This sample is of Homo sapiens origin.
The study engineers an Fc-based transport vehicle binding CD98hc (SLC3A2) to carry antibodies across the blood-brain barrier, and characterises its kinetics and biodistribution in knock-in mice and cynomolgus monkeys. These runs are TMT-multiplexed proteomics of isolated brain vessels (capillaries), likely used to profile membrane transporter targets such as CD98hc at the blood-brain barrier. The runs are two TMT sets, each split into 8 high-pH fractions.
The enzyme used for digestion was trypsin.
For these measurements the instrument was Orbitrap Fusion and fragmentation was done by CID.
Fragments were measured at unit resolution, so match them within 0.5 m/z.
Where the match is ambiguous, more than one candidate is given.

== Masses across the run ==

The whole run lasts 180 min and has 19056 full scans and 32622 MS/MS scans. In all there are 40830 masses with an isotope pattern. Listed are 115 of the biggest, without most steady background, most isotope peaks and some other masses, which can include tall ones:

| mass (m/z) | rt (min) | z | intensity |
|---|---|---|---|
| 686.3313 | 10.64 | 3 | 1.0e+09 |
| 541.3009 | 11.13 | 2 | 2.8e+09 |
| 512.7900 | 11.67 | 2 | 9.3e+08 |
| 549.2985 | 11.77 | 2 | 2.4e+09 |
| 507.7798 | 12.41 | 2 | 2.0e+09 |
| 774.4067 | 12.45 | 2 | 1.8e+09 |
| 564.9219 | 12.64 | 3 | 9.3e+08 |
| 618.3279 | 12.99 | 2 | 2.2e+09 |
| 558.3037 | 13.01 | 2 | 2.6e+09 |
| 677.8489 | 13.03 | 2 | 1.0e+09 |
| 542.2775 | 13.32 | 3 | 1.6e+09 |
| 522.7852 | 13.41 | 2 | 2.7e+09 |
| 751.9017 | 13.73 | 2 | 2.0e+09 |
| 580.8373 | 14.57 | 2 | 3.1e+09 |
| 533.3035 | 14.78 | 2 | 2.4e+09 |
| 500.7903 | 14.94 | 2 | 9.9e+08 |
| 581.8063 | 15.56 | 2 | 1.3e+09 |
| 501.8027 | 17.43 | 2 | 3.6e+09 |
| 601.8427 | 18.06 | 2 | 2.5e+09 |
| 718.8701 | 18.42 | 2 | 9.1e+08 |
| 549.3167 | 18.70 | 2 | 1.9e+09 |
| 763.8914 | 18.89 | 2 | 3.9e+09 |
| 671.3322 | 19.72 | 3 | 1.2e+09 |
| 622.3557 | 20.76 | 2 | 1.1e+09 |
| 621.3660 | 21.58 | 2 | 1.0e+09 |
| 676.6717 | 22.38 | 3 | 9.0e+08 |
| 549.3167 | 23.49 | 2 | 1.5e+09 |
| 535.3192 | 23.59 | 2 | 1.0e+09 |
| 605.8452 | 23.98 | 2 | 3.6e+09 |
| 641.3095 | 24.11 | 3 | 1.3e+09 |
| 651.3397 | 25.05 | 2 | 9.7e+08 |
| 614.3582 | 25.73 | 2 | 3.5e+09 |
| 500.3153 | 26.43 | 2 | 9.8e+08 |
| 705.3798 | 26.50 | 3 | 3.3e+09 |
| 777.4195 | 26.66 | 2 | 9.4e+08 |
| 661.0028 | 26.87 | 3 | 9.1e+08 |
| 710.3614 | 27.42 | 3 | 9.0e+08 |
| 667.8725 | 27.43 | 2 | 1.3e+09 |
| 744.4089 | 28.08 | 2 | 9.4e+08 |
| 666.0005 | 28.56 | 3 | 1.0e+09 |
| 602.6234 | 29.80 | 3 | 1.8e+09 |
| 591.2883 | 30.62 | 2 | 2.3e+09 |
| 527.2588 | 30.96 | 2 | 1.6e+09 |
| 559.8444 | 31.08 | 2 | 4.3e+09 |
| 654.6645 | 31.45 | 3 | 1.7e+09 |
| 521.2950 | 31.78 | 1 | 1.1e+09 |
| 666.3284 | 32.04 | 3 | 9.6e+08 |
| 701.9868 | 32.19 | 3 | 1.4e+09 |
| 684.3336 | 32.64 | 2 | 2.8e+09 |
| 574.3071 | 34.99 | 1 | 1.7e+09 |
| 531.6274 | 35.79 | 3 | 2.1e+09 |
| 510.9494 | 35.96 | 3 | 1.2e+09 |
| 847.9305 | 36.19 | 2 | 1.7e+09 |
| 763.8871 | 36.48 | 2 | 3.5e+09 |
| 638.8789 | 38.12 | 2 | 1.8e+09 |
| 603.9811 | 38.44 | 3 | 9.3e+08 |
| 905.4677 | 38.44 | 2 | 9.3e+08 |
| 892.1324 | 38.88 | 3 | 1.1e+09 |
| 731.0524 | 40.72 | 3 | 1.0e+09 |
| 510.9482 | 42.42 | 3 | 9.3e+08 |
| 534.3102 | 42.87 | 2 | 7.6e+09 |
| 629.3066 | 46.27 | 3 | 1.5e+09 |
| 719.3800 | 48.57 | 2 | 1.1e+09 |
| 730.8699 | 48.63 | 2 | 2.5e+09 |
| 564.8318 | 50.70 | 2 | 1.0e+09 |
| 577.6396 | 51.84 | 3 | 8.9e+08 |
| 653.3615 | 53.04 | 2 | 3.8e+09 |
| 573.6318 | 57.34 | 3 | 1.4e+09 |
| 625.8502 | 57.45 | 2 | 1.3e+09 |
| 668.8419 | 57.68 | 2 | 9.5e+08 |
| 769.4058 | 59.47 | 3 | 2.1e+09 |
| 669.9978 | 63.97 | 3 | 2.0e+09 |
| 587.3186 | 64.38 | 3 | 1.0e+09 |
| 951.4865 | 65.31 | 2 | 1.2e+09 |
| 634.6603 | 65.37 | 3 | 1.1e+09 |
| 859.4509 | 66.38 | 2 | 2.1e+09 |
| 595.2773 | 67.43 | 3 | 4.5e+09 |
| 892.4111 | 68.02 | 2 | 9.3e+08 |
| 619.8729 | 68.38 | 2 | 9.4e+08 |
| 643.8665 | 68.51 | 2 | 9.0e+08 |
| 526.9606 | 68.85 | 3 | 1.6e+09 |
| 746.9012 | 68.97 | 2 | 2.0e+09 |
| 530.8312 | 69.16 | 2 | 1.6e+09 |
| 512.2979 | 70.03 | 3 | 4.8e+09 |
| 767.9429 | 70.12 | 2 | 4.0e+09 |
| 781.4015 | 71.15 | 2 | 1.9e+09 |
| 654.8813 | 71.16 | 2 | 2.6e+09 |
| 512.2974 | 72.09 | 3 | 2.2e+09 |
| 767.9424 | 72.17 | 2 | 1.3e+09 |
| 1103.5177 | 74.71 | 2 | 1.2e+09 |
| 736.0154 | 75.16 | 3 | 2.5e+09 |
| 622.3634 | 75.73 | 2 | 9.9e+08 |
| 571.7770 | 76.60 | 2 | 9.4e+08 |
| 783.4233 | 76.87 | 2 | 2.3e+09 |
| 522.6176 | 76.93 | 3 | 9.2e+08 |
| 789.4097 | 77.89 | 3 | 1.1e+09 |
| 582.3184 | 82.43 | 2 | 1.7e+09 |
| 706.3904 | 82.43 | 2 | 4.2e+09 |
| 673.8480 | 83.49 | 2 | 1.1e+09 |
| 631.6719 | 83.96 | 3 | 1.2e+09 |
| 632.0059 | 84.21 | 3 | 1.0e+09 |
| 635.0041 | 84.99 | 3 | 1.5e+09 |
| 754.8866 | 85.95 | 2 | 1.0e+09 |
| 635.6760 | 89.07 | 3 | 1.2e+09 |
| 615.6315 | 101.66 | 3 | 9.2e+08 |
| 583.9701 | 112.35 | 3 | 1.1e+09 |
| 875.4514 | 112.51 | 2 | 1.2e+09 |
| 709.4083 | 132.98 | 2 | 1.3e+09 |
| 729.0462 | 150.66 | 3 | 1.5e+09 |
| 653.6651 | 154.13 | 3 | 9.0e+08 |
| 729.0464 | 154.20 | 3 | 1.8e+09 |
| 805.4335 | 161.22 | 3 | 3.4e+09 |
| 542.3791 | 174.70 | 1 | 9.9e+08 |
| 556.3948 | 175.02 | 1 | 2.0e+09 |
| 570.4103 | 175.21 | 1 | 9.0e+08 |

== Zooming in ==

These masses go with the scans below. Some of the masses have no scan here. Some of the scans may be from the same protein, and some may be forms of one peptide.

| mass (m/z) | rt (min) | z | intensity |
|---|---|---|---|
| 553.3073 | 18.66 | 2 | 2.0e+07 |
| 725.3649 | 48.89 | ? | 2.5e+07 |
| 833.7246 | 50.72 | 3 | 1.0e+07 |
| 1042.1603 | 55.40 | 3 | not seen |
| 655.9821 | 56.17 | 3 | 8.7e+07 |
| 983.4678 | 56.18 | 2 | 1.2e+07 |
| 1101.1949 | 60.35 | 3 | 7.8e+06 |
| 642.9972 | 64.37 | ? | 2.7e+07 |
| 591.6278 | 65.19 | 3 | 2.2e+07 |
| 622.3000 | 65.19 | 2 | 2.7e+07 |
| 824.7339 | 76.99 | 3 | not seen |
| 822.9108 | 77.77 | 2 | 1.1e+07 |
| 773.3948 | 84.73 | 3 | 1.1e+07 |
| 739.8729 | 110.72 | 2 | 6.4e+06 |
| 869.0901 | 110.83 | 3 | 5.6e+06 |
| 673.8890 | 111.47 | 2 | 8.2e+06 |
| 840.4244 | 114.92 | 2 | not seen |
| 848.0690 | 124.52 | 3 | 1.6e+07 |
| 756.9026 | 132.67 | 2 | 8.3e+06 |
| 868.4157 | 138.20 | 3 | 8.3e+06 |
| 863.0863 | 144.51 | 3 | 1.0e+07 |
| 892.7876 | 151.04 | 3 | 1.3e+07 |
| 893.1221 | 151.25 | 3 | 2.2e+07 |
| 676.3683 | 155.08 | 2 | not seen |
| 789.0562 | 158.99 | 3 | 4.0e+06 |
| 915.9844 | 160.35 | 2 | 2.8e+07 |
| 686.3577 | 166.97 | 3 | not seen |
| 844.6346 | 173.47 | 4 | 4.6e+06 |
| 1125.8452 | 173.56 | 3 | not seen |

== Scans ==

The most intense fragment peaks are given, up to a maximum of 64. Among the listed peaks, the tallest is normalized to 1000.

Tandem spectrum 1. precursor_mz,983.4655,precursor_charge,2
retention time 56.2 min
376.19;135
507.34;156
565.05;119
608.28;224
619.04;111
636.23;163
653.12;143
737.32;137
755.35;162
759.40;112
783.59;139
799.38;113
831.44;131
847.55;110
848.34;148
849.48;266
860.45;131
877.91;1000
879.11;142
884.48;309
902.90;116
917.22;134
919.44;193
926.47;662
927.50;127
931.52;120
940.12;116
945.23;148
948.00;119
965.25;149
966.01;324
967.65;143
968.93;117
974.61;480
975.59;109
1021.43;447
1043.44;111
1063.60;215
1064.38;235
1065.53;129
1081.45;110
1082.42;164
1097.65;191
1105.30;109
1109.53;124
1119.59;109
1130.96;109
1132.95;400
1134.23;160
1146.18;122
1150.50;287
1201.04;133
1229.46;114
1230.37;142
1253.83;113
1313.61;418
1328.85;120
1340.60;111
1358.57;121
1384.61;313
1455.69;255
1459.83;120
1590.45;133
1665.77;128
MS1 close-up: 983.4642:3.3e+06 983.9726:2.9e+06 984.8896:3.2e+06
Best match: NPGNQAAYEHFETMK(+229.16)
Assignment confidence: 99%
What each peak is: y1 at 376.19; y2 at 507.34; y3 at 608.28; b7-NH3 at 636.23; b7 at 653.12; y4 at 737.32; b8-NH3 at 799.38; y12²⁺ at 849.48; y13²⁺ at 877.91; y5 at 884.48; y14²⁺ at 926.47; b9 at 945.23; p-H2O²⁺ at 974.61; y6 at 1021.43; b10-H2O at 1064.38; b10-H2O isotope at 1065.53; b10 at 1082.42; y7 at 1150.50; b11 at 1229.46; y8 at 1313.61; b12-H2O at 1340.60; b12 at 1358.57; y9 at 1384.61; y10 at 1455.69

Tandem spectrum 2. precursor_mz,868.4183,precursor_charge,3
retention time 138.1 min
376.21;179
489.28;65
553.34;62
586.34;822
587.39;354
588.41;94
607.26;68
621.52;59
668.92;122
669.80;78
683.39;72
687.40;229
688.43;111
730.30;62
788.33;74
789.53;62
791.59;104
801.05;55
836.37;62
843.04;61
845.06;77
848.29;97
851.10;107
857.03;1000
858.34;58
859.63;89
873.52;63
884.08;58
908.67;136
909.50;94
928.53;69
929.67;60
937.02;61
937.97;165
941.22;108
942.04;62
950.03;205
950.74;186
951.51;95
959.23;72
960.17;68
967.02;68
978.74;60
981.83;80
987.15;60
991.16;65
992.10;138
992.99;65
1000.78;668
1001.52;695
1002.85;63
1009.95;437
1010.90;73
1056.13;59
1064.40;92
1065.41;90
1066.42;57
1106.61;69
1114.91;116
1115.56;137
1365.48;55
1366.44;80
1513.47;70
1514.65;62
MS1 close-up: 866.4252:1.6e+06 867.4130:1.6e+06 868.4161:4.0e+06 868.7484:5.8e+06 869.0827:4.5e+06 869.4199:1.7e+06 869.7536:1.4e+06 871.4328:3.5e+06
Best match: M(+15.99)QEAMTQEVSDVFSDTTTPIK(+229.16)
Assignment confidence: 55%
Alternative assignments: MQEAM(+15.99)TQEVSDVFSDTTTPIK(+229.16) (40%)
The fragments leave the site open.
What each peak is (top candidate): y1 at 376.21; y2 at 489.28; y3 at 586.34; y3 isotope at 587.39; b5 at 607.26; b12²⁺ at 683.39; y4 at 687.40; y4 isotope at 688.43; y5 at 788.33; b14-H2O²⁺ at 791.59; b7 at 836.37; b16²⁺ at 908.67; b17-H2O²⁺ at 950.03; b18-H2O²⁺ at 1000.78; b9 at 1064.40; b20²⁺ at 1114.91; b12 at 1365.48

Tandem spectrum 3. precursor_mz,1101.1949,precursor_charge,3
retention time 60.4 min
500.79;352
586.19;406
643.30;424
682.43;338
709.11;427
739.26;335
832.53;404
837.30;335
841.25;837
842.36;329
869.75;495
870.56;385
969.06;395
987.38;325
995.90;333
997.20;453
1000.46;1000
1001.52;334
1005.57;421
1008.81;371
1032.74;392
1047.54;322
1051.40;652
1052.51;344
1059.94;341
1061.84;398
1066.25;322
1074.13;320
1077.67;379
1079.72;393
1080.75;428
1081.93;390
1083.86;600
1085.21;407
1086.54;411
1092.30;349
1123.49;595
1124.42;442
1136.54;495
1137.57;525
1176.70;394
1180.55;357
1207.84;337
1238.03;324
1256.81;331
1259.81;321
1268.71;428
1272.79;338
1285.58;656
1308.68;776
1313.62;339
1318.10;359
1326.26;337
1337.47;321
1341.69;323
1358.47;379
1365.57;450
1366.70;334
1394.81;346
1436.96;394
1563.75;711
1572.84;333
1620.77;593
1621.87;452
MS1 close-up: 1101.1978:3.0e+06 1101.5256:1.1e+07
Best match: (+229.16)-GPQGLQGQQGGAGPTGPP(+15.99)GEP(+15.99)GDP(+15.99)GPM(+15.99)GPIGSR
Assignment confidence: 20%
Alternative assignments: (+229.16)-GPQGLQGQQGGAGPTGPP(+15.99)GEP(+15.99)GDP(+15.99)GP(+15.99)MGPIGSR (10%); something unlisted (70%)
The fragments leave the site open.
What each peak is (top candidate): y6 at 586.19; b5 at 682.43; y17²⁺ at 841.25; y18²⁺ at 869.75; y20²⁺ at 969.06; y10 at 1000.46; y10 isotope at 1001.52; b20²⁺ at 1008.81; b9 at 1123.49; b9 isotope at 1124.42; b10 at 1180.55; y13 at 1285.58; b12 at 1308.68; b13 at 1365.57; b13 isotope at 1366.70; b15 at 1563.75; b16 at 1620.77; b16 isotope at 1621.87

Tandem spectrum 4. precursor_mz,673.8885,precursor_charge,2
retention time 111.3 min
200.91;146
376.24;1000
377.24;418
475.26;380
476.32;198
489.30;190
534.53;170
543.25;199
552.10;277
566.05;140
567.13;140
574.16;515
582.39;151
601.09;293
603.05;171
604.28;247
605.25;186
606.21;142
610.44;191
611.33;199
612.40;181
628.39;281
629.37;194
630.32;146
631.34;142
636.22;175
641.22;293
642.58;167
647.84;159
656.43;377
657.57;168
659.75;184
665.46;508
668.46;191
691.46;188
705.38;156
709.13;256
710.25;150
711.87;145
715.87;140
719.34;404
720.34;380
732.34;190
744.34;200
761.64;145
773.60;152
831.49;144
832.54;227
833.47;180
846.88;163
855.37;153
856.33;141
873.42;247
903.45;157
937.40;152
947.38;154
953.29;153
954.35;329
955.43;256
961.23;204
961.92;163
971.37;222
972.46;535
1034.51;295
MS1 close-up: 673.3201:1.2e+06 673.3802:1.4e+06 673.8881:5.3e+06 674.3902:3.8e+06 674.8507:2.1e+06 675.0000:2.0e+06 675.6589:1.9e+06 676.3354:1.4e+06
Best match: SLLSNLDEVK(+229.16)
Assignment confidence: 99%
What each peak is: b2 at 200.91; y1 at 376.24; y2 at 475.26; y8²⁺ at 574.16; y3 at 604.28; b6 at 628.39; y4 at 719.34; y5 at 832.54; b8-NH3 at 855.37; b9 at 971.37

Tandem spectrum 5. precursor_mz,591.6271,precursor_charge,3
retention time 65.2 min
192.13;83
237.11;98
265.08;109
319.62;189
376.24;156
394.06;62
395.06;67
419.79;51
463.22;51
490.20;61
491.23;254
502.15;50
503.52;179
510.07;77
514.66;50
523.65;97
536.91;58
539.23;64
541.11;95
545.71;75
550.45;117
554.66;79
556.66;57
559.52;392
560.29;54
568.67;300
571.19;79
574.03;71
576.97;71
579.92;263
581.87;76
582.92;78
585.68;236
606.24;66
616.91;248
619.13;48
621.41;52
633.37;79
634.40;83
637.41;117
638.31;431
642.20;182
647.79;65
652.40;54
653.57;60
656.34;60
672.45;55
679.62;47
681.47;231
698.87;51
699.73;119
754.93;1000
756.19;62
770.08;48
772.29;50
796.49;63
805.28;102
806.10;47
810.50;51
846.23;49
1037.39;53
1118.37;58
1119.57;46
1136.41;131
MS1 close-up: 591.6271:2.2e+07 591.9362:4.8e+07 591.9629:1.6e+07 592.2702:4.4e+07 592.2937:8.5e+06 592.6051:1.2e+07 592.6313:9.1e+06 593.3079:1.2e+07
Best match: YTFEDAQEHIYK(+229.16)
Assignment confidence: 99%
What each peak is: a2 at 237.11; b2 at 265.08; y1 at 376.24; b3-H2O at 394.06; y10³⁺ at 503.52; y6²⁺ at 523.65; y2 at 539.23; b4 at 541.11; y7-H2O²⁺ at 550.45; y7²⁺ at 559.52; p-H2O³⁺ at 585.68; y8²⁺ at 616.91; y3-H2O at 634.40; b5-H2O at 638.31; y3 at 652.40; b5 at 656.34; y9²⁺ at 681.47; b11²⁺ at 699.73; y10²⁺ at 754.93; y11²⁺ at 805.28

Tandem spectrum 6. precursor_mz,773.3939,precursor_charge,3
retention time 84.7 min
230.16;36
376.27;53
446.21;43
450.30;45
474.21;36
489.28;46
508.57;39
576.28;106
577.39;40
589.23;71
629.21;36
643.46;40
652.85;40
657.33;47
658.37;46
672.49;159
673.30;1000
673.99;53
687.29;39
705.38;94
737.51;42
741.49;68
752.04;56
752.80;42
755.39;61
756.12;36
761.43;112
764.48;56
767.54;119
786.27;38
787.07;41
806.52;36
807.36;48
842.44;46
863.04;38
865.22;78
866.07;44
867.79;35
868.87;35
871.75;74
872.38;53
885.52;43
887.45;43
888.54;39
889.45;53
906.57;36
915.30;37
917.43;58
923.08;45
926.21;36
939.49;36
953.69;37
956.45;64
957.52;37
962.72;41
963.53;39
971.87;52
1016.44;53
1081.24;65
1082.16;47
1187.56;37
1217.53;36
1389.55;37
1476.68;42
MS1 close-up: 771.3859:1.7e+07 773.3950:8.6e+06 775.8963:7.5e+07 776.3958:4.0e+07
Best match: (+229.16)-EDDGASIVC(+57.02)SVNHESLK(+229.16)
Assignment confidence: 99%
What each peak is: y1 at 376.27; a2 at 446.21; b2 at 474.21; y2 at 489.28; y3 at 576.28; y3 isotope at 577.39; b3 at 589.23; b11-H2O²⁺ at 673.30; y4 at 705.38; p-H2O³⁺ at 767.54; b6-H2O at 786.27; b13²⁺ at 807.36; y5 at 842.44; b15²⁺ at 915.30; b7 at 917.43; y15²⁺ at 923.08; y6-NH3 at 939.49; y6 at 956.45; y6 isotope at 957.52; b8 at 1016.44; b12 at 1476.68

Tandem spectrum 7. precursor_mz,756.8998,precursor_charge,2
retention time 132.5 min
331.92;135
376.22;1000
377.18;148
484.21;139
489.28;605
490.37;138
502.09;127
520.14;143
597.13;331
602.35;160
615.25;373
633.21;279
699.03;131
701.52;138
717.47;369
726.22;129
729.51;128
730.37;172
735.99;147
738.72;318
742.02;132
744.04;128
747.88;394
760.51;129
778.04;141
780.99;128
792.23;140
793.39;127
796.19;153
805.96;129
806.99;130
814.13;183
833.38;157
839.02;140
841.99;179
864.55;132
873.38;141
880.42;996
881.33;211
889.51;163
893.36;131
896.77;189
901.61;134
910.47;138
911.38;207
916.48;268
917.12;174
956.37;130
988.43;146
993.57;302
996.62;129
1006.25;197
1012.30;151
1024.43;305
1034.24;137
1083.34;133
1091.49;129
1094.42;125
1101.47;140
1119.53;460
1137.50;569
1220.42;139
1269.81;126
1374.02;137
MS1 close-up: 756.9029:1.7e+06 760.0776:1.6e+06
Best match: SEDSTIYDLLK(+229.16)
Assignment confidence: 99%
What each peak is: b3 at 331.92; y1 at 376.22; y1 isotope at 377.18; y2 at 489.28; y2 isotope at 490.37; b5-H2O at 502.09; b5 at 520.14; y3 at 602.35; b6-H2O at 615.25; b6 at 633.21; y4 at 717.47; p-H2O²⁺ at 747.88; b7 at 796.19; y5 at 880.42; y5 isotope at 881.33; b8-H2O at 893.36; b8 at 911.38; y6 at 993.57; b9 at 1024.43; b10-H2O at 1119.53; b10 at 1137.50

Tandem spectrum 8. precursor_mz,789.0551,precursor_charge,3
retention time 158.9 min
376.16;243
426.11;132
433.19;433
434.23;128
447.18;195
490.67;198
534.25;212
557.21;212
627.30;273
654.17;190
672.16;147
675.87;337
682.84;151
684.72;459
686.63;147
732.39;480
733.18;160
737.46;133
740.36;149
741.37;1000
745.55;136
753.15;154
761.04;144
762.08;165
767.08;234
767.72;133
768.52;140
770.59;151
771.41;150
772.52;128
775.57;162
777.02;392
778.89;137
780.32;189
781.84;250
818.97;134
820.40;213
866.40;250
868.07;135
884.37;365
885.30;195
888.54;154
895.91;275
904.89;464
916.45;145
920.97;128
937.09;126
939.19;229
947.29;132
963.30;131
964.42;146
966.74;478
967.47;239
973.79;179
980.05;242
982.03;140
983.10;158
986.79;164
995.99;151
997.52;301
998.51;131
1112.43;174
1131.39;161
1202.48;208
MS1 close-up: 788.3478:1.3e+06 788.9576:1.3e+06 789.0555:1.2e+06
Best match: ISAEGVDIVLDC(+57.02)LC(+57.02)GDNTGK(+229.16)
Assignment confidence: 99%
What each peak is: y1 at 376.16; y2 at 433.19; y2 isotope at 434.23; y3 at 534.25; b6 at 557.21; b7 at 672.16; y10-H2O²⁺ at 675.87; y10²⁺ at 684.72; y11-H2O²⁺ at 732.39; y11²⁺ at 741.37; y6 at 820.40; b9-H2O at 866.40; b9 at 884.37; b9 isotope at 885.30; y14²⁺ at 904.89; b17²⁺ at 916.45; b18²⁺ at 966.74; y16²⁺ at 983.10; b10 at 997.52; b10 isotope at 998.51; b11 at 1112.43

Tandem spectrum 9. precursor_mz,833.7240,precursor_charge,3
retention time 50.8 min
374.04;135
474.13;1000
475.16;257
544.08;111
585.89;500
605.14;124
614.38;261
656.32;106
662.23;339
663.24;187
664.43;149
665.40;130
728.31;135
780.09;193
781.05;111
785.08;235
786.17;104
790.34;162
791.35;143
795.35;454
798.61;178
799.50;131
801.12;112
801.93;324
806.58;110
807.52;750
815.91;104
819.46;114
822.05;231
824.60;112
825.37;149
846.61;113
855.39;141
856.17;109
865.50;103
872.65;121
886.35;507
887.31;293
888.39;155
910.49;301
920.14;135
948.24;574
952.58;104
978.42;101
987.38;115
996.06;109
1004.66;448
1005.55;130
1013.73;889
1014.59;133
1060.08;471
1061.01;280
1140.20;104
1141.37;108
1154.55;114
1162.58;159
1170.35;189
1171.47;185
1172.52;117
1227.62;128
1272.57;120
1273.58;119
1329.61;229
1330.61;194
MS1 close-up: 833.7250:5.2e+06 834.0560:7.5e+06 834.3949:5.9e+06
Best match: (+229.16)-GSP(+15.99)GPSGTP(+15.99)GDTGPP(+15.99)GLQGMP(+15.99)GER
Assignment confidence: 70%
Alternative assignments: something unlisted (30%)
What each peak is: b2 at 374.04; y4 at 474.13; y4 isotope at 475.16; y11²⁺ at 585.89; y5 at 605.14; y12²⁺ at 614.38; y6 at 662.23; y6 isotope at 663.24; b6 at 728.31; y7 at 790.34; y16²⁺ at 807.52; b17²⁺ at 855.39; b8 or y18²⁺ at 886.35; b18-H2O²⁺ at 910.49; b19²⁺ at 948.24; y20²⁺ at 978.42; b20-H2O²⁺ at 1004.66; b20²⁺ at 1013.73; y11 at 1170.35; y12 at 1227.62; b12 at 1272.57; b12 isotope at 1273.58; b13 at 1329.61; b13 isotope at 1330.61

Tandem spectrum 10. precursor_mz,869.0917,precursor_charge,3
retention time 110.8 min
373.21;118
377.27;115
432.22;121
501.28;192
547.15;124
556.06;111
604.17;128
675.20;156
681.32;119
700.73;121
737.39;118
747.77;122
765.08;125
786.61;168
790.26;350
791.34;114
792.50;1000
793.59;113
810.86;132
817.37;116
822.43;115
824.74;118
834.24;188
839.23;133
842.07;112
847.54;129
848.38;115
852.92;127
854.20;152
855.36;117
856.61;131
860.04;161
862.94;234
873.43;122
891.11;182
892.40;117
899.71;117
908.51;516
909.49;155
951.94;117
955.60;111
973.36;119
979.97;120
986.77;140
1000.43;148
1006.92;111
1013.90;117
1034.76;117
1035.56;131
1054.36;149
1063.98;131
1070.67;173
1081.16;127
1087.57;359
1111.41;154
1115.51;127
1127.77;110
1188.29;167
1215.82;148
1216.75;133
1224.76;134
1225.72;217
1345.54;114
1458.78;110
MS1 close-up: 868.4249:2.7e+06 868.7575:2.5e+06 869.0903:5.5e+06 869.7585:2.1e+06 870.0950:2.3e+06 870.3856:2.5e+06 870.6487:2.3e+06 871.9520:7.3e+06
Best match: (+229.16)-SDTAADTYGFSLSSVEEDGIRR
Assignment confidence: 95%
What each peak is: y6²⁺ at 373.21; b2 at 432.22; y4 at 501.28; b4 at 604.17; b5 at 675.20; y13²⁺ at 747.77; b6 at 790.26; b6 isotope at 791.34; p-H2O³⁺ at 862.94; y16²⁺ at 908.51; y8 at 973.36; b8 at 1054.36; y20²⁺ at 1087.57; b9 at 1111.41; b11 at 1345.54

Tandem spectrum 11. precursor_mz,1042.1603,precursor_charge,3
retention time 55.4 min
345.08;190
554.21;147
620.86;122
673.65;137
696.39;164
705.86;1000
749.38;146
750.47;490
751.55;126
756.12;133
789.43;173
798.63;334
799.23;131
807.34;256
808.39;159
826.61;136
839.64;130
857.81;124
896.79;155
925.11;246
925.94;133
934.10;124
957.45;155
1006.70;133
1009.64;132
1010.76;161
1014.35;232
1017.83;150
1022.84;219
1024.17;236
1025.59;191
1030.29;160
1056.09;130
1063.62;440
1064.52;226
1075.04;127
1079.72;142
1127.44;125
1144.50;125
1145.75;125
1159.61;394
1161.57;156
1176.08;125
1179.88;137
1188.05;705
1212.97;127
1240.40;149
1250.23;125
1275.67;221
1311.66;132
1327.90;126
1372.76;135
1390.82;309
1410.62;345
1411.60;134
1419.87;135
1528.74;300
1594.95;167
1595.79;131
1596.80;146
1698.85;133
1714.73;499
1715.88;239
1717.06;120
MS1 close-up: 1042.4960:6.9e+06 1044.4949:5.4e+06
Best match: (+229.16)-GPP(+15.99)GPVGP(+15.99)PGSNGPVGEP(+15.99)GPEGPAGNDGTP(+15.99)GR
Assignment confidence: 30%
Alternative assignments: (+229.16)-GPPGP(+15.99)VGPP(+15.99)GSNGPVGEP(+15.99)GPEGPAGNDGTP(+15.99)GR (10%); something unlisted (60%)
The fragments leave the site open.
What each peak is (top candidate): y3 at 345.08; b4 at 554.21; y13²⁺ at 620.86; y15²⁺ at 705.86; b6 at 750.47; b6 isotope at 751.55; y8 or b7-H2O at 789.43; y17²⁺ at 798.63; b7 at 807.34; b7 isotope at 808.39; b17²⁺ at 857.81; y19²⁺ at 896.79; b19-H2O²⁺ at 934.10; y10 at 957.45; y11 at 1014.35; b21²⁺ at 1056.09; y25²⁺ at 1159.61; b11 at 1161.57; y26²⁺ at 1188.05; y13 at 1240.40; b12 at 1275.67; b27²⁺ at 1311.66; b29²⁺ at 1390.82; y15 at 1410.62; y15 isotope at 1411.60; y31²⁺ at 1419.87; b15 at 1528.74; y17 at 1596.80; b17 at 1714.73; b17 isotope at 1715.88

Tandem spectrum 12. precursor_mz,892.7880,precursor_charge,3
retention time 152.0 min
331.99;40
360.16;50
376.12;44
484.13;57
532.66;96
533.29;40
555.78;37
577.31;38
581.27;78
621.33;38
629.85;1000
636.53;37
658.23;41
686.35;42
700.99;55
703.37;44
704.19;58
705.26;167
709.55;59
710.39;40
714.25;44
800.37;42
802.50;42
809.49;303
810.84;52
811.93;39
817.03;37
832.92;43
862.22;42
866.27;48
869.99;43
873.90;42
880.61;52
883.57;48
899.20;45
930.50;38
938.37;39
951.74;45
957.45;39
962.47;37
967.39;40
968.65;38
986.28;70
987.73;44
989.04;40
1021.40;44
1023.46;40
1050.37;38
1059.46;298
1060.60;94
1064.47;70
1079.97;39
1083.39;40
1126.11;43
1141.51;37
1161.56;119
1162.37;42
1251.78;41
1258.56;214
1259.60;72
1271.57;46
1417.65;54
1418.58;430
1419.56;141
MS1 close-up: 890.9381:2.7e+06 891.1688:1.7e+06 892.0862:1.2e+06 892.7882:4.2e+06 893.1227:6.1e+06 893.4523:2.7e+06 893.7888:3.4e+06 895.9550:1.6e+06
Best match: (+229.16)-EAFQPQEPDFPPPPPDLEQLR
Assignment confidence: 99%
What each peak is: y8²⁺ at 484.13; y9²⁺ at 532.66; b3 at 577.31; y10²⁺ at 581.27; y11²⁺ at 629.85; y5 at 658.23; y12²⁺ at 703.37; b4 at 705.26; y14²⁺ at 809.49; y15²⁺ at 873.90; b6 at 930.50; y8 at 967.39; y18²⁺ at 1050.37; b7 at 1059.46; b7 isotope at 1060.60; y9 at 1064.47; y10 at 1161.56; y10 isotope at 1162.37; y11 at 1258.56; y11 isotope at 1259.60; b9 at 1271.57; b10 at 1418.58; b10 isotope at 1419.56

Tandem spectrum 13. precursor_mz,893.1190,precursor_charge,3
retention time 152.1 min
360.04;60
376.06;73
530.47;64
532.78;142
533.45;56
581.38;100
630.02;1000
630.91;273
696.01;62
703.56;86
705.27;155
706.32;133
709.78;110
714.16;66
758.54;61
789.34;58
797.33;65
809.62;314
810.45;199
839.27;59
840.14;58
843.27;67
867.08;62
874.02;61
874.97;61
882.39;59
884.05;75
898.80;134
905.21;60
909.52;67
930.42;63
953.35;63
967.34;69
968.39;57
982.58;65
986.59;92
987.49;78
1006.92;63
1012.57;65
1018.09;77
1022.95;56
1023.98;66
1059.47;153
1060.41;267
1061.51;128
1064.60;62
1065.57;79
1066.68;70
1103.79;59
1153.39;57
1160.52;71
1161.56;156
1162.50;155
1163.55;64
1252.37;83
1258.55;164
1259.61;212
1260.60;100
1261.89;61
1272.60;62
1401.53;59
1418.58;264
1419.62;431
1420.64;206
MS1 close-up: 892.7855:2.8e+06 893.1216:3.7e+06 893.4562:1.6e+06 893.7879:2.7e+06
Best match: (+229.16)-EAFQPQEPDFPPPPPDLEQLR with an M+1 precursor
Assignment confidence: 85%
Alternative assignments: something unlisted (15%)
What each peak is: y9²⁺ at 532.78; y10²⁺ at 581.38; y11²⁺ at 630.02; y12²⁺ at 703.56; b4 at 705.27; b10²⁺ at 709.78; y14²⁺ at 809.62; y15²⁺ at 874.02; b6 at 930.42; y8 at 967.34; y17²⁺ at 986.59; b7 at 1059.47; y9 at 1064.60; y10 at 1161.56; y11 at 1258.55; b10-NH3 at 1401.53; b10 at 1418.58

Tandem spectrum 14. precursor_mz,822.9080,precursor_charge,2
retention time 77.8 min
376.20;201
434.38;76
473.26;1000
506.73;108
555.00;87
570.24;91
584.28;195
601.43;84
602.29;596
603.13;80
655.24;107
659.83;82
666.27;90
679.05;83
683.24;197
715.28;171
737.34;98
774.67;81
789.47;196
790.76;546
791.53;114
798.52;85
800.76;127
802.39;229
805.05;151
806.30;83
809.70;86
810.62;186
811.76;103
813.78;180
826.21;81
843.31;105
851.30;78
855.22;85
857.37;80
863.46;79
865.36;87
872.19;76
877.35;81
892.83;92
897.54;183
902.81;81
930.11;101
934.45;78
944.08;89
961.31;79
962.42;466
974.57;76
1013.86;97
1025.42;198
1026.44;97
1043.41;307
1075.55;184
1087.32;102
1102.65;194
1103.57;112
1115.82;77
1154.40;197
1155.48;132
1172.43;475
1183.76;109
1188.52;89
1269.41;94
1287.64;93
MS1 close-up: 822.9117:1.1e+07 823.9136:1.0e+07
Best match: YYDQIC(+57.02)SIEPK(+229.16)
Assignment confidence: 99%
What each peak is: y1 at 376.20; y2 at 473.26; b4 at 570.24; y3-H2O at 584.28; y3 at 602.29; y3 isotope at 603.13; a5 at 655.24; y9²⁺ at 659.83; b5-NH3 at 666.27; b5 at 683.24; y4 at 715.28; y5 at 802.39; p-H2O²⁺ at 813.78; b6-NH3 at 826.21; b6 at 843.31; y6 at 962.42; b8-H2O at 1025.42; b8-H2O isotope at 1026.44; b8 at 1043.41; y7 at 1075.55; b9-H2O at 1154.40; b9-H2O isotope at 1155.48; b9 at 1172.43; b10 at 1269.41

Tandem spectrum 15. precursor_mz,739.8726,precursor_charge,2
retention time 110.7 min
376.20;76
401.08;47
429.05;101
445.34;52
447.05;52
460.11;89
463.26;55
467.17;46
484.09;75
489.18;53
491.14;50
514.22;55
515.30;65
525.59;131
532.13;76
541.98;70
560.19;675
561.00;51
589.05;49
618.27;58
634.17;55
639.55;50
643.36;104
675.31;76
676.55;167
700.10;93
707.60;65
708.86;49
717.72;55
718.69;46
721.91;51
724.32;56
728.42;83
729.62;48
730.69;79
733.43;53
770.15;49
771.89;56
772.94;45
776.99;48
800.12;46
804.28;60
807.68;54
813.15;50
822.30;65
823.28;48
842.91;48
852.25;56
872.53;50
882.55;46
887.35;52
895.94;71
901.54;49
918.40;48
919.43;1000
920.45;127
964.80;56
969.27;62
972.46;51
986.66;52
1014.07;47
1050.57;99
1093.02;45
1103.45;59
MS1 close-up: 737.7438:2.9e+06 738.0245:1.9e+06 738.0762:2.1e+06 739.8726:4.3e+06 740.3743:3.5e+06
Best match: ADIEMPFDPSK(+229.16)
Assignment confidence: 99%
What each peak is: y1 at 376.20; a4 at 401.08; b4 at 429.05; y6²⁺ at 460.11; y2 at 463.26; y7²⁺ at 525.59; y3 or b5 at 560.19; y4 at 675.31; y5 at 822.30; y6 at 919.43; y6 isotope at 920.45; y7 at 1050.57; b10 at 1103.45

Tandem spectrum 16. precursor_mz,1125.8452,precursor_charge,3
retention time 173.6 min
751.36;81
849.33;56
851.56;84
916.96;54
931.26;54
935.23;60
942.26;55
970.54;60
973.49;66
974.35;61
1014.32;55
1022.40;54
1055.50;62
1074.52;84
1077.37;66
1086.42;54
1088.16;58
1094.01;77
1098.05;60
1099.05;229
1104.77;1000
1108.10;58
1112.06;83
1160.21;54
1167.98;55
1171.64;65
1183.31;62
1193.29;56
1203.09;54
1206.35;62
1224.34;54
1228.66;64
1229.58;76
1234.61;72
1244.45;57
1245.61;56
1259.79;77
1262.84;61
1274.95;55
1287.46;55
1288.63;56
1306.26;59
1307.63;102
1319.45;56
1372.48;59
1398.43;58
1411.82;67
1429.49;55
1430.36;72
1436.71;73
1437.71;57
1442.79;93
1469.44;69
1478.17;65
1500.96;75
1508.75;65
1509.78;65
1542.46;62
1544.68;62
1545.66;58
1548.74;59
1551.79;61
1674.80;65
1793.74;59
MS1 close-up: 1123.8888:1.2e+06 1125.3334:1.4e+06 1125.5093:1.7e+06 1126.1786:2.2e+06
Best match: (+229.16)-MTEEEVEM(+15.99)LVAGHEDSN(+0.98)GC(+57.02)INYEAFVR
Assignment confidence: 80%
Alternative assignments: (+229.16)-M(+15.99)TEEEVEMLVAGHEDSN(+0.98)GC(+57.02)INYEAFVR (10%)
The fragments leave the site open.
What each peak is (top candidate): b13²⁺ at 851.56; y17²⁺ at 970.54; b15²⁺ at 973.49; b17²⁺ at 1074.52; y9 at 1171.64; y10 at 1228.66; b10 at 1436.71; b10 isotope at 1437.71; b23²⁺ at 1442.79; b24²⁺ at 1478.17; b25²⁺ at 1551.79; y14 at 1674.80

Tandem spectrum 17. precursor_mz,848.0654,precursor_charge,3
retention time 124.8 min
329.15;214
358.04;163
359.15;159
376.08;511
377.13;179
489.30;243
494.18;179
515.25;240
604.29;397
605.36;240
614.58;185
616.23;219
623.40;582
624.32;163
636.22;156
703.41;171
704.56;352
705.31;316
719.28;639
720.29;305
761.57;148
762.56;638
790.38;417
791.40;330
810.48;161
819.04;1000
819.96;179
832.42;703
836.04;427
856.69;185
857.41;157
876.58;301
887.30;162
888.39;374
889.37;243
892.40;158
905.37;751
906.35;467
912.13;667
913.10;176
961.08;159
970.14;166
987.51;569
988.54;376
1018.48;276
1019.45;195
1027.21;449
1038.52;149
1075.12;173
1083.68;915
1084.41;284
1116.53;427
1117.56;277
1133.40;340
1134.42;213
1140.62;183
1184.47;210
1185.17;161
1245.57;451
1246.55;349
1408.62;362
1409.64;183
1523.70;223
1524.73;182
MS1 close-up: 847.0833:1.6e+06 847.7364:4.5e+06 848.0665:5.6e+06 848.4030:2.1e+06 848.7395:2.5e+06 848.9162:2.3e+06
Best match: (+229.16)-VWTSGQVEEYDLDADDINSR with an M+1 precursor
Assignment confidence: 60%
Alternative assignments: (+229.16)-VWTSGQ(+0.98)VEEYDLDADDINSR (10%); something unlisted (30%)
Either deamidation, or the instrument picked a heavier isotope.
What each peak is (top candidate): b1 at 329.15; y3-H2O at 358.04; y3 at 376.08; y3 isotope at 377.13; y4 at 489.30; b7²⁺ at 494.18; b2 at 515.25; y5 at 604.29; b3 at 616.23; b4 at 703.41; b10²⁺ at 705.31; y6 at 719.28; y6 isotope at 720.29; b11²⁺ at 762.56; y7 at 790.38; b12²⁺ at 819.04; b13²⁺ at 876.58; y8-H2O at 887.30; b6 at 888.39; b6 isotope at 889.37; y8 at 905.37; y8 isotope at 906.35; b14²⁺ at 912.13; b7 at 987.51; b7 isotope at 988.54; y9 at 1018.48; y9 isotope at 1019.45; b16²⁺ at 1027.21; b17²⁺ at 1083.68; b8 at 1116.53; b8 isotope at 1117.56; y10 at 1133.40; y10 isotope at 1134.42; b18²⁺ at 1140.62; b19²⁺ at 1184.47; b9 at 1245.57; b9 isotope at 1246.55; b10 at 1408.62; b10 isotope at 1409.64; b11 at 1523.70; b11 isotope at 1524.73

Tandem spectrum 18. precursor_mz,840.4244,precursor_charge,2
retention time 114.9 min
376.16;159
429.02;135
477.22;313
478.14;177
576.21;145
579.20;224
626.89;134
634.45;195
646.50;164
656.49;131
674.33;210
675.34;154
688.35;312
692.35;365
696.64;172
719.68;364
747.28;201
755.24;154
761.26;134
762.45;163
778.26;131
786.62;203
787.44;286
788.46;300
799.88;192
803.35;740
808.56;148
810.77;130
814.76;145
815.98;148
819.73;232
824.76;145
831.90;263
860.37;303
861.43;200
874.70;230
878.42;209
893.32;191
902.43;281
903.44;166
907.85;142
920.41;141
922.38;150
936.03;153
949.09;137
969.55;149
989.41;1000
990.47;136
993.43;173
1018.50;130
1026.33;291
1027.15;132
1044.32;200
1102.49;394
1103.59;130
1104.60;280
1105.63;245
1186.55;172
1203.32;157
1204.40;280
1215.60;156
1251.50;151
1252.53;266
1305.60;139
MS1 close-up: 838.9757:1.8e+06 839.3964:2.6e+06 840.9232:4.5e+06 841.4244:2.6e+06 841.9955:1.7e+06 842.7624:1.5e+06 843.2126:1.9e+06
Best match: ELWFSDDPNVTK(+229.16)
Assignment confidence: 99%
What each peak is: y1 at 376.16; b3 at 429.02; y2 at 477.22; b4 or y3 at 576.21; y10²⁺ at 719.68; b6 at 778.26; y5 at 787.44; b7 at 893.32; y6 at 902.43; y6 isotope at 903.44; y8 at 1104.60; y8 isotope at 1105.63; b10-NH3 at 1186.55; b10 at 1203.32; y9 at 1251.50

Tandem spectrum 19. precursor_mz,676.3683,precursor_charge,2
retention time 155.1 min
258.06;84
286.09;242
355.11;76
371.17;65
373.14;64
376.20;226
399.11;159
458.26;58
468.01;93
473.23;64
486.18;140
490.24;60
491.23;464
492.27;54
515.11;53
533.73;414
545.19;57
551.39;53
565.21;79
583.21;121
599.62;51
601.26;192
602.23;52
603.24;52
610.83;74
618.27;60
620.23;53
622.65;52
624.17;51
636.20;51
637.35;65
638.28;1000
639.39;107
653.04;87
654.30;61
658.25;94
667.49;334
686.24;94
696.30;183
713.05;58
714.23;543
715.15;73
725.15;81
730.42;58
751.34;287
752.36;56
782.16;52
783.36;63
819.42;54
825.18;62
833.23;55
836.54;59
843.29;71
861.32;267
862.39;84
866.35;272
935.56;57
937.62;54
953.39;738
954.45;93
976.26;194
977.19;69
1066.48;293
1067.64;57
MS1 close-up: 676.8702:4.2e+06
Best match: DGIISDIFDK(+229.16)
Assignment confidence: 99%
What each peak is: a3 at 258.06; b3 at 286.09; a4 at 371.17; y1 at 376.20; b4 at 399.11; y2-H2O at 473.23; b5 at 486.18; y2 at 491.23; y2 isotope at 492.27; y7²⁺ at 533.73; b6-H2O at 583.21; b6 at 601.26; b6 isotope at 602.23; y3-H2O at 620.23; y3 at 638.28; y3 isotope at 639.39; p-H2O²⁺ at 667.49; a7 at 686.24; b7-H2O at 696.30; b7 at 714.23; b7 isotope at 715.15; y4 at 751.34; y4 isotope at 752.36; b8-H2O at 843.29; b8 at 861.32; b8 isotope at 862.39; y5 at 866.35; y6 at 953.39; y6 isotope at 954.45; b9 at 976.26; b9 isotope at 977.19; y7 at 1066.48; y7 isotope at 1067.64

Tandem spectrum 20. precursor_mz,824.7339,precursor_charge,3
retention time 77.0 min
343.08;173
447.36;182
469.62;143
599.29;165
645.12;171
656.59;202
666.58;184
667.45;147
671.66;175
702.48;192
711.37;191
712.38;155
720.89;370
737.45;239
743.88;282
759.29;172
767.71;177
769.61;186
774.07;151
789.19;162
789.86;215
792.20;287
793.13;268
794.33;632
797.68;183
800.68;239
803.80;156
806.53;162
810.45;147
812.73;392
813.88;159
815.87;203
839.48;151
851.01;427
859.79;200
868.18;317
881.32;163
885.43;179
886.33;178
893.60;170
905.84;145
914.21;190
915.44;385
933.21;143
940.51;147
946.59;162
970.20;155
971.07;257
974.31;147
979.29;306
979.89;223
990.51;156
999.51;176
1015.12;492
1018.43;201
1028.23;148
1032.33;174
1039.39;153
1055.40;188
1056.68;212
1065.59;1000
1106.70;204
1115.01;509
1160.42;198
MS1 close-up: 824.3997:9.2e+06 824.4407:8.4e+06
Best match: DQVTAQEIFQDNHEDGPTAK(+229.16)
Assignment confidence: 99%
What each peak is: b3 at 343.08; y2 at 447.36; y5 at 702.48; y11²⁺ at 720.89; y12²⁺ at 794.33; y13²⁺ at 851.01; b8 at 885.43; y14²⁺ at 915.44; y7 at 946.59; y15²⁺ at 979.29; y16²⁺ at 1015.12; b9 at 1032.33; y17²⁺ at 1065.59; y18²⁺ at 1115.01; b10 at 1160.42

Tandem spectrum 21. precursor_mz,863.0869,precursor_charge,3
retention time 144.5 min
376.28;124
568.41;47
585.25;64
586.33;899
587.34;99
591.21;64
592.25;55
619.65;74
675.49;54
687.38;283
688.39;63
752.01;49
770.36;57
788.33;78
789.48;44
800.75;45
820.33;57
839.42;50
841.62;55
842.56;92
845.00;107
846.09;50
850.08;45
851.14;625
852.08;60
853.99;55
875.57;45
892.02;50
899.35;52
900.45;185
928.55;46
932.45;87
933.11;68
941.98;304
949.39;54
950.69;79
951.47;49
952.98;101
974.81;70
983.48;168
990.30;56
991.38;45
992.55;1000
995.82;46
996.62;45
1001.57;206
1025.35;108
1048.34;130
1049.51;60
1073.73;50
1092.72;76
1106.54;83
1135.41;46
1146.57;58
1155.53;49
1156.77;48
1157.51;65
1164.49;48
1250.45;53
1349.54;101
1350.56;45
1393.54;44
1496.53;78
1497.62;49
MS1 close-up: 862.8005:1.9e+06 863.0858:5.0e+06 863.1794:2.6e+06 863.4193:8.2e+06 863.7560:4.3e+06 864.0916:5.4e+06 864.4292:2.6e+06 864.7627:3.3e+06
Best match: MQEAMTQEVSDVFSDTTTPIK(+229.16)
Assignment confidence: 99%
What each peak is: y1 at 376.28; y3 at 586.33; y3 isotope at 587.34; b5 at 591.21; y4 at 687.38; y4 isotope at 688.39; b7 at 820.33; b16²⁺ at 900.45; b17-H2O²⁺ at 941.98; b8 at 949.39; b18-H2O²⁺ at 992.55; b18²⁺ at 1001.57; b9 at 1048.34; b9 isotope at 1049.51; b20²⁺ at 1106.54; b10 at 1135.41; y19-H2O²⁺ at 1155.53; y19²⁺ at 1164.49; b11 at 1250.45; b12 at 1349.54; b12 isotope at 1350.56; b13 at 1496.53; b13 isotope at 1497.62

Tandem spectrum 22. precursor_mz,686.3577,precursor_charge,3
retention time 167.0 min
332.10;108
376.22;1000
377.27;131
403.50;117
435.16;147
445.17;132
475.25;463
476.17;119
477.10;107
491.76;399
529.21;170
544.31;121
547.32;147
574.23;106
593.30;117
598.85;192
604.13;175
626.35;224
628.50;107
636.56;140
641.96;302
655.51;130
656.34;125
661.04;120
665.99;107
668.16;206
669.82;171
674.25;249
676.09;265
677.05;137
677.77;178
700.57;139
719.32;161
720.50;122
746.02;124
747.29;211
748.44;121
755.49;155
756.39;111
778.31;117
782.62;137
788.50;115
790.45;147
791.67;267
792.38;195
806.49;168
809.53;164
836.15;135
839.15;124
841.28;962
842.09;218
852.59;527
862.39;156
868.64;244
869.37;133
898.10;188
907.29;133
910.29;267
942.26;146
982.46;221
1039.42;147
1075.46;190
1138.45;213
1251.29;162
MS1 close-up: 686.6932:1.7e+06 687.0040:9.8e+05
Best match: FSQLAEAYEVLSDEVK(+229.16)
Assignment confidence: 99%
What each peak is: y1 at 376.22; y1 isotope at 377.27; y2 at 475.25; b5-H2O at 529.21; b5 at 547.32; y8²⁺ at 574.23; b11²⁺ at 626.35; b12²⁺ at 669.82; y4 at 719.32; b7 at 747.29; b7 isotope at 748.44; y12²⁺ or b14²⁺ at 791.67; y5 at 806.49; b15²⁺ at 841.28; b8 at 910.29; b9 at 1039.42; b10 at 1138.45

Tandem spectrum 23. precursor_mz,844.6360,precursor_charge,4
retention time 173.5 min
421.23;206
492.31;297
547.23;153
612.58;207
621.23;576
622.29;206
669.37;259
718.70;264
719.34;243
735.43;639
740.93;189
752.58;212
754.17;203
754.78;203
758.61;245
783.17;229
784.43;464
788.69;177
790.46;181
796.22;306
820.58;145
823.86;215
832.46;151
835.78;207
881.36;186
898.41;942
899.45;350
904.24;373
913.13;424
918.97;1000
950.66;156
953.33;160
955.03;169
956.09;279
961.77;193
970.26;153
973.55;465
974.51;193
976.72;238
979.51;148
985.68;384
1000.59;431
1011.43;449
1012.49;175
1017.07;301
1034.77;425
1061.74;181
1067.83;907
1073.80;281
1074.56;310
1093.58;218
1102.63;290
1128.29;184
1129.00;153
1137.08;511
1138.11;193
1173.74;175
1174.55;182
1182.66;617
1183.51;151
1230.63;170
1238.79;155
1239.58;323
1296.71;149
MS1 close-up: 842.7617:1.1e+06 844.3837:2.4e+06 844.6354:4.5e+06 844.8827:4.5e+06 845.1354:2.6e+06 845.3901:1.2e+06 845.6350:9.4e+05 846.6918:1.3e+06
Best match: (+229.16)-M(+15.99)TEEEVEMLVAGHEDSNGC(+57.02)INYEAFVR with an M+1 precursor
Assignment confidence: 80%
Alternative assignments: (+229.16)-M(+15.99)TEEEVEMLVAGHEDSN(+0.98)GC(+57.02)INYEAFVR (10%); (+229.16)-MTEEEVEM(+15.99)LVAGHEDSNGC(+57.02)INYEAFVR with an M+1 precursor (10%)
What each peak is (top candidate): y3 at 421.23; y4 at 492.31; y5 at 621.23; y5 isotope at 622.29; y6 at 784.43; y7-NH3 at 881.36; y7 at 898.41; y7 isotope at 899.45; y17²⁺ at 970.26; b15²⁺ at 973.55; y8 at 1011.43; y8 isotope at 1012.49; b16²⁺ at 1017.07; b7 or b18-H2O²⁺ at 1093.58; b18²⁺ at 1102.63; b19²⁺ at 1182.66

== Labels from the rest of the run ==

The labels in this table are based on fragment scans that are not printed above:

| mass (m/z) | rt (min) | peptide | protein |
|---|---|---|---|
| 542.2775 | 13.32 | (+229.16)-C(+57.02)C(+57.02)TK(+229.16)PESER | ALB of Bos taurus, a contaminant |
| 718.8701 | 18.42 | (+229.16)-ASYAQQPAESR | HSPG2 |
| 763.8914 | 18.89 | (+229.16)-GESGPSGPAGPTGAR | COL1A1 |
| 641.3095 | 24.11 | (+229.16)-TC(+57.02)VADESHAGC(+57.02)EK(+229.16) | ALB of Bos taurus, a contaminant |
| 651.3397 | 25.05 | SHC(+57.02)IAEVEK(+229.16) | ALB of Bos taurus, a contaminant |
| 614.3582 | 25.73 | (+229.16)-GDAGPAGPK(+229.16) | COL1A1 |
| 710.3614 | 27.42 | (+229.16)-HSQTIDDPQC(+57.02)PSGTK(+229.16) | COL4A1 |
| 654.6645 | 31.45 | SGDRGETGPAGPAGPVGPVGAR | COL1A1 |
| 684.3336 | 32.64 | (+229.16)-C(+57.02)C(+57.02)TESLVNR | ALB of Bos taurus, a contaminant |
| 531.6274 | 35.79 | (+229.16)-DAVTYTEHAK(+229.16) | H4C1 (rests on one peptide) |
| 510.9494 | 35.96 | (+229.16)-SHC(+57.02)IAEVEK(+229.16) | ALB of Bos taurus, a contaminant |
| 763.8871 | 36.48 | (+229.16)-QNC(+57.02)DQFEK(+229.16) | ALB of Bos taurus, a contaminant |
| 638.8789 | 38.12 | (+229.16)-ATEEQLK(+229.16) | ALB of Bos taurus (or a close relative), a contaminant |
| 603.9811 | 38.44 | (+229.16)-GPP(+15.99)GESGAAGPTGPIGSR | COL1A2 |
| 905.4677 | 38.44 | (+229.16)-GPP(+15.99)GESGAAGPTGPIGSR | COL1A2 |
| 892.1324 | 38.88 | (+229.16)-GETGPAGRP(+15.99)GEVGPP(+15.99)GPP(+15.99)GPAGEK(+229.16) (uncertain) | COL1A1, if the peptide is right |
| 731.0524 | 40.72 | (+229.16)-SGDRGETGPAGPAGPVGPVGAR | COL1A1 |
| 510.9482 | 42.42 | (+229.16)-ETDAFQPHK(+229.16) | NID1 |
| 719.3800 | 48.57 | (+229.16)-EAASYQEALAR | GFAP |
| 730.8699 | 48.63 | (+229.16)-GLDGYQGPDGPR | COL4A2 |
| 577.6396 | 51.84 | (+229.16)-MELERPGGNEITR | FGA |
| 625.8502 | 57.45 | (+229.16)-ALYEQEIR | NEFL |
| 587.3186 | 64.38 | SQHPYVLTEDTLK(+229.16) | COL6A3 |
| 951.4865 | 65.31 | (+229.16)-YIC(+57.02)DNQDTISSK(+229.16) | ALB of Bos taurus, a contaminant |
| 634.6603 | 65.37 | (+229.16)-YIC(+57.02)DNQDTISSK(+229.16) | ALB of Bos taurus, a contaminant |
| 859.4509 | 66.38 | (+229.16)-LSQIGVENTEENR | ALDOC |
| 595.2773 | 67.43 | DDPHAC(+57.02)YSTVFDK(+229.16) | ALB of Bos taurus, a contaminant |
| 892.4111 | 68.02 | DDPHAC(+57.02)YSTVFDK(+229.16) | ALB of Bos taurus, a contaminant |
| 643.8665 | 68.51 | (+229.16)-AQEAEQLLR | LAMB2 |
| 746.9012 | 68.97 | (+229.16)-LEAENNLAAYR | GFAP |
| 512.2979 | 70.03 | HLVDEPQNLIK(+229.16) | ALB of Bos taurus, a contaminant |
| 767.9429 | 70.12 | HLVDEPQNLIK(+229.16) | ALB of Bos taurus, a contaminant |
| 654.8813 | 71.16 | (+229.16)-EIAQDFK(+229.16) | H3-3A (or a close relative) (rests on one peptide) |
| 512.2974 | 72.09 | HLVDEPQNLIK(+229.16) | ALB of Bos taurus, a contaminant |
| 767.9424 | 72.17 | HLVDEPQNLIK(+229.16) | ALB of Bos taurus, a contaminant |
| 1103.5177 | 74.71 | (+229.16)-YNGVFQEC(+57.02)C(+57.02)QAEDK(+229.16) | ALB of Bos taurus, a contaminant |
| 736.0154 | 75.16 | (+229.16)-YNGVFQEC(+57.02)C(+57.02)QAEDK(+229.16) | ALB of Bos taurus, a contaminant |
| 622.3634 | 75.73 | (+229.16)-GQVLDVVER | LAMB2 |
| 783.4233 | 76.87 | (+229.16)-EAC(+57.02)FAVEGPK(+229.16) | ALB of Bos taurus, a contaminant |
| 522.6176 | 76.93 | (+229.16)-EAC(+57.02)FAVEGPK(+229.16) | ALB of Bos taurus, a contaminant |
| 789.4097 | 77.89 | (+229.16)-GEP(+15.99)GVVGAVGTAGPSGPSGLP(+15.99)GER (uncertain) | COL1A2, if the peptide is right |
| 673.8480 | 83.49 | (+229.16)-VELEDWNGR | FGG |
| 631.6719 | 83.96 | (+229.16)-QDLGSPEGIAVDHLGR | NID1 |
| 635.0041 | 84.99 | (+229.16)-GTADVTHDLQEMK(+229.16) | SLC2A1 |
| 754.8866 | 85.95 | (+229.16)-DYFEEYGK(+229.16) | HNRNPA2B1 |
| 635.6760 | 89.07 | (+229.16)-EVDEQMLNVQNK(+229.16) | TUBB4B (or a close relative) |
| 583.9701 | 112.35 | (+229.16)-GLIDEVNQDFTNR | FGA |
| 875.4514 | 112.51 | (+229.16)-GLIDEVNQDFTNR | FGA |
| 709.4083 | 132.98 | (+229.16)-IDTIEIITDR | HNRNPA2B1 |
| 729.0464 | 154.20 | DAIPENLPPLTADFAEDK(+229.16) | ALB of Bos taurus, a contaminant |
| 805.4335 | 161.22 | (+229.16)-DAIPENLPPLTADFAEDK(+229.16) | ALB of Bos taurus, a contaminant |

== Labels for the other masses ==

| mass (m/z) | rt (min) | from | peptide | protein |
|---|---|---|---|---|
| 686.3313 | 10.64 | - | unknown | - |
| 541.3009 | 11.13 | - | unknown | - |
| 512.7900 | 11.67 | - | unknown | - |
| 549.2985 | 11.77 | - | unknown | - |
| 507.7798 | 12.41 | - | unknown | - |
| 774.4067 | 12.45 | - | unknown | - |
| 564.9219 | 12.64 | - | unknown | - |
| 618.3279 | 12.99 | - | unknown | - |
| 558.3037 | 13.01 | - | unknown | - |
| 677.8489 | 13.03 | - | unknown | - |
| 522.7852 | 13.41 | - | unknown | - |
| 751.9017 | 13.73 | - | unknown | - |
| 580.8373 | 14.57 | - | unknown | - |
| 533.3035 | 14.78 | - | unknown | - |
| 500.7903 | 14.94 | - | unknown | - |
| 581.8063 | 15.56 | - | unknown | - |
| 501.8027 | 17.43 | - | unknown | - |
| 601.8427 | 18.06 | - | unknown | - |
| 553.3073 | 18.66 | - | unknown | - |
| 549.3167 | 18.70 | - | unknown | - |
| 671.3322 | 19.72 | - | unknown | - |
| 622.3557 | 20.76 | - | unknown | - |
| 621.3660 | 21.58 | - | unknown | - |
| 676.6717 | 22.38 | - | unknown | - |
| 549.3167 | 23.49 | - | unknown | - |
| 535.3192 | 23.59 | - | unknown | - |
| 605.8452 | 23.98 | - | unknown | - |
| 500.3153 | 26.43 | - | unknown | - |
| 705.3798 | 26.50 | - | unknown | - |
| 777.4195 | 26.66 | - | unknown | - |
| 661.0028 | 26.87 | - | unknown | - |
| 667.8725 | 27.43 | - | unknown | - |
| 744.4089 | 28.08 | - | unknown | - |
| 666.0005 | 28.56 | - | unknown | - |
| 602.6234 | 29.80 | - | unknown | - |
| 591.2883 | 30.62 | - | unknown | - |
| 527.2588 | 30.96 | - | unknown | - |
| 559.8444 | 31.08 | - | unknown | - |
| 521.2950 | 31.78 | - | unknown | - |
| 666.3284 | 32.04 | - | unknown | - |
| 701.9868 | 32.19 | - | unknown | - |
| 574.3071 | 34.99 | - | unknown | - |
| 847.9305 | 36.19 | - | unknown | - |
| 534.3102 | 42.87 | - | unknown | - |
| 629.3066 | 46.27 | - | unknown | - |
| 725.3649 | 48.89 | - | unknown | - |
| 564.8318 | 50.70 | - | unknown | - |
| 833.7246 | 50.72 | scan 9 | (+229.16)-GSP(+15.99)GPSGTP(+15.99)GDTGPP(+15.99)GLQGMP(+15.99)GER (uncertain) | COL5A2, if the peptide is right |
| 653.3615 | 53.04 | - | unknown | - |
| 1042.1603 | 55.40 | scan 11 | (+229.16)-GPP(+15.99)GPVGP(+15.99)PGSNGPVGEP(+15.99)GPEGPAGNDGTP(+15.99)GR (only a guess) | COL5A2, if the peptide is right |
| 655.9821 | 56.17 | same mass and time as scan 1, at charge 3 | NPGNQAAYEHFETMK(+229.16) | VCL |
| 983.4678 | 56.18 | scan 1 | NPGNQAAYEHFETMK(+229.16) | VCL |
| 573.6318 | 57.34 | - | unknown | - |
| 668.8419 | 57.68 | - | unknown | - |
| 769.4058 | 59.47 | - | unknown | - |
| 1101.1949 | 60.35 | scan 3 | (+229.16)-GPQGLQGQQGGAGPTGPP(+15.99)GEP(+15.99)GDP(+15.99)GPM(+15.99)GPIGSR (only a guess) | COL5A2, if the peptide is right |
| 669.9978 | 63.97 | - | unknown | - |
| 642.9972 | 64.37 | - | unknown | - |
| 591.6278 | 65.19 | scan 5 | YTFEDAQEHIYK(+229.16) | RGS6 (or a close relative) |
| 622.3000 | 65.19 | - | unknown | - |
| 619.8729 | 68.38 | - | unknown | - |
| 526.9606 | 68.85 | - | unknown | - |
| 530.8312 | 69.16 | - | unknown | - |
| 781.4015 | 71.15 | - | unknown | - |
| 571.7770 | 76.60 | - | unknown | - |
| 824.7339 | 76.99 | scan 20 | DQVTAQEIFQDNHEDGPTAK(+229.16) | XRCC5 |
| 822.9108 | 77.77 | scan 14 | YYDQIC(+57.02)SIEPK(+229.16) | PDCD6IP |
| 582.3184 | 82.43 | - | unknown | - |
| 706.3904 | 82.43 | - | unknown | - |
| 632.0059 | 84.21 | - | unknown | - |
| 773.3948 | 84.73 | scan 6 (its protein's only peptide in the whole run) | (+229.16)-EDDGASIVC(+57.02)SVNHESLK(+229.16) | CADM3 (rests on one peptide) |
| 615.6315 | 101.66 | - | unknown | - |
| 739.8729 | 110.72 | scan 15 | ADIEMPFDPSK(+229.16) | FLNB |
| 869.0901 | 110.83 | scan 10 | (+229.16)-SDTAADTYGFSLSSVEEDGIRR | TIAM1 |
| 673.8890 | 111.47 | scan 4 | SLLSNLDEVK(+229.16) | PDCD6IP |
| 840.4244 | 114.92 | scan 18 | ELWFSDDPNVTK(+229.16) | AIFM1 |
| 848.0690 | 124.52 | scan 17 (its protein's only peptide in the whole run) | (+229.16)-VWTSGQVEEYDLDADDINSR with an M+1 precursor (uncertain) | AQP1, if the peptide is right (rests on one peptide) |
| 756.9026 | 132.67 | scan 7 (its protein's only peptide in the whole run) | SEDSTIYDLLK(+229.16) | ARHGEF10 (rests on one peptide) |
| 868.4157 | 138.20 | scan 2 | M(+15.99)QEAMTQEVSDVFSDTTTPIK(+229.16) (site uncertain) | VCL |
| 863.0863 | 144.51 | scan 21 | MQEAMTQEVSDVFSDTTTPIK(+229.16) | VCL |
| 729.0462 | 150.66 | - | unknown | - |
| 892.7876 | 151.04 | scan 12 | (+229.16)-EAFQPQEPDFPPPPPDLEQLR | VCL |
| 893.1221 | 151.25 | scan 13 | (+229.16)-EAFQPQEPDFPPPPPDLEQLR with an M+1 precursor | VCL |
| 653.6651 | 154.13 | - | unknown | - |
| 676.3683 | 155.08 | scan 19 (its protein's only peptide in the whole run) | DGIISDIFDK(+229.16) | EIF2AK2 (rests on one peptide) |
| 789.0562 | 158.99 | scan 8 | ISAEGVDIVLDC(+57.02)LC(+57.02)GDNTGK(+229.16) | VAT1L |
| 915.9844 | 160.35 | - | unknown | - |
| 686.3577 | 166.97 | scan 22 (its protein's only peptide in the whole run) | FSQLAEAYEVLSDEVK(+229.16) | DNAJA3 (rests on one peptide) |
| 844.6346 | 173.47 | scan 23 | (+229.16)-M(+15.99)TEEEVEMLVAGHEDSNGC(+57.02)INYEAFVR with an M+1 precursor (modification uncertain) | MYL6 |
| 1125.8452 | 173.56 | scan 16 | (+229.16)-MTEEEVEM(+15.99)LVAGHEDSN(+0.98)GC(+57.02)INYEAFVR (site uncertain) | MYL6 |
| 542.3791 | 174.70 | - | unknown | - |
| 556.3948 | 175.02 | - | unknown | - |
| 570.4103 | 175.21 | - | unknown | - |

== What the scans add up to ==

- Scans 1, 2, 12, 13 and 21: 3 peptides of Vinculin (VCL, P18206). These scans cover residues 587-607, 685-699 and 833-853 of its 1134 residues.
- Scans 4 and 14: 2 peptides of Programmed cell death 6-interacting protein (PDCD6IP, Q8WUM4). These scans cover residues 71-81 and 554-563 of its 868 residues.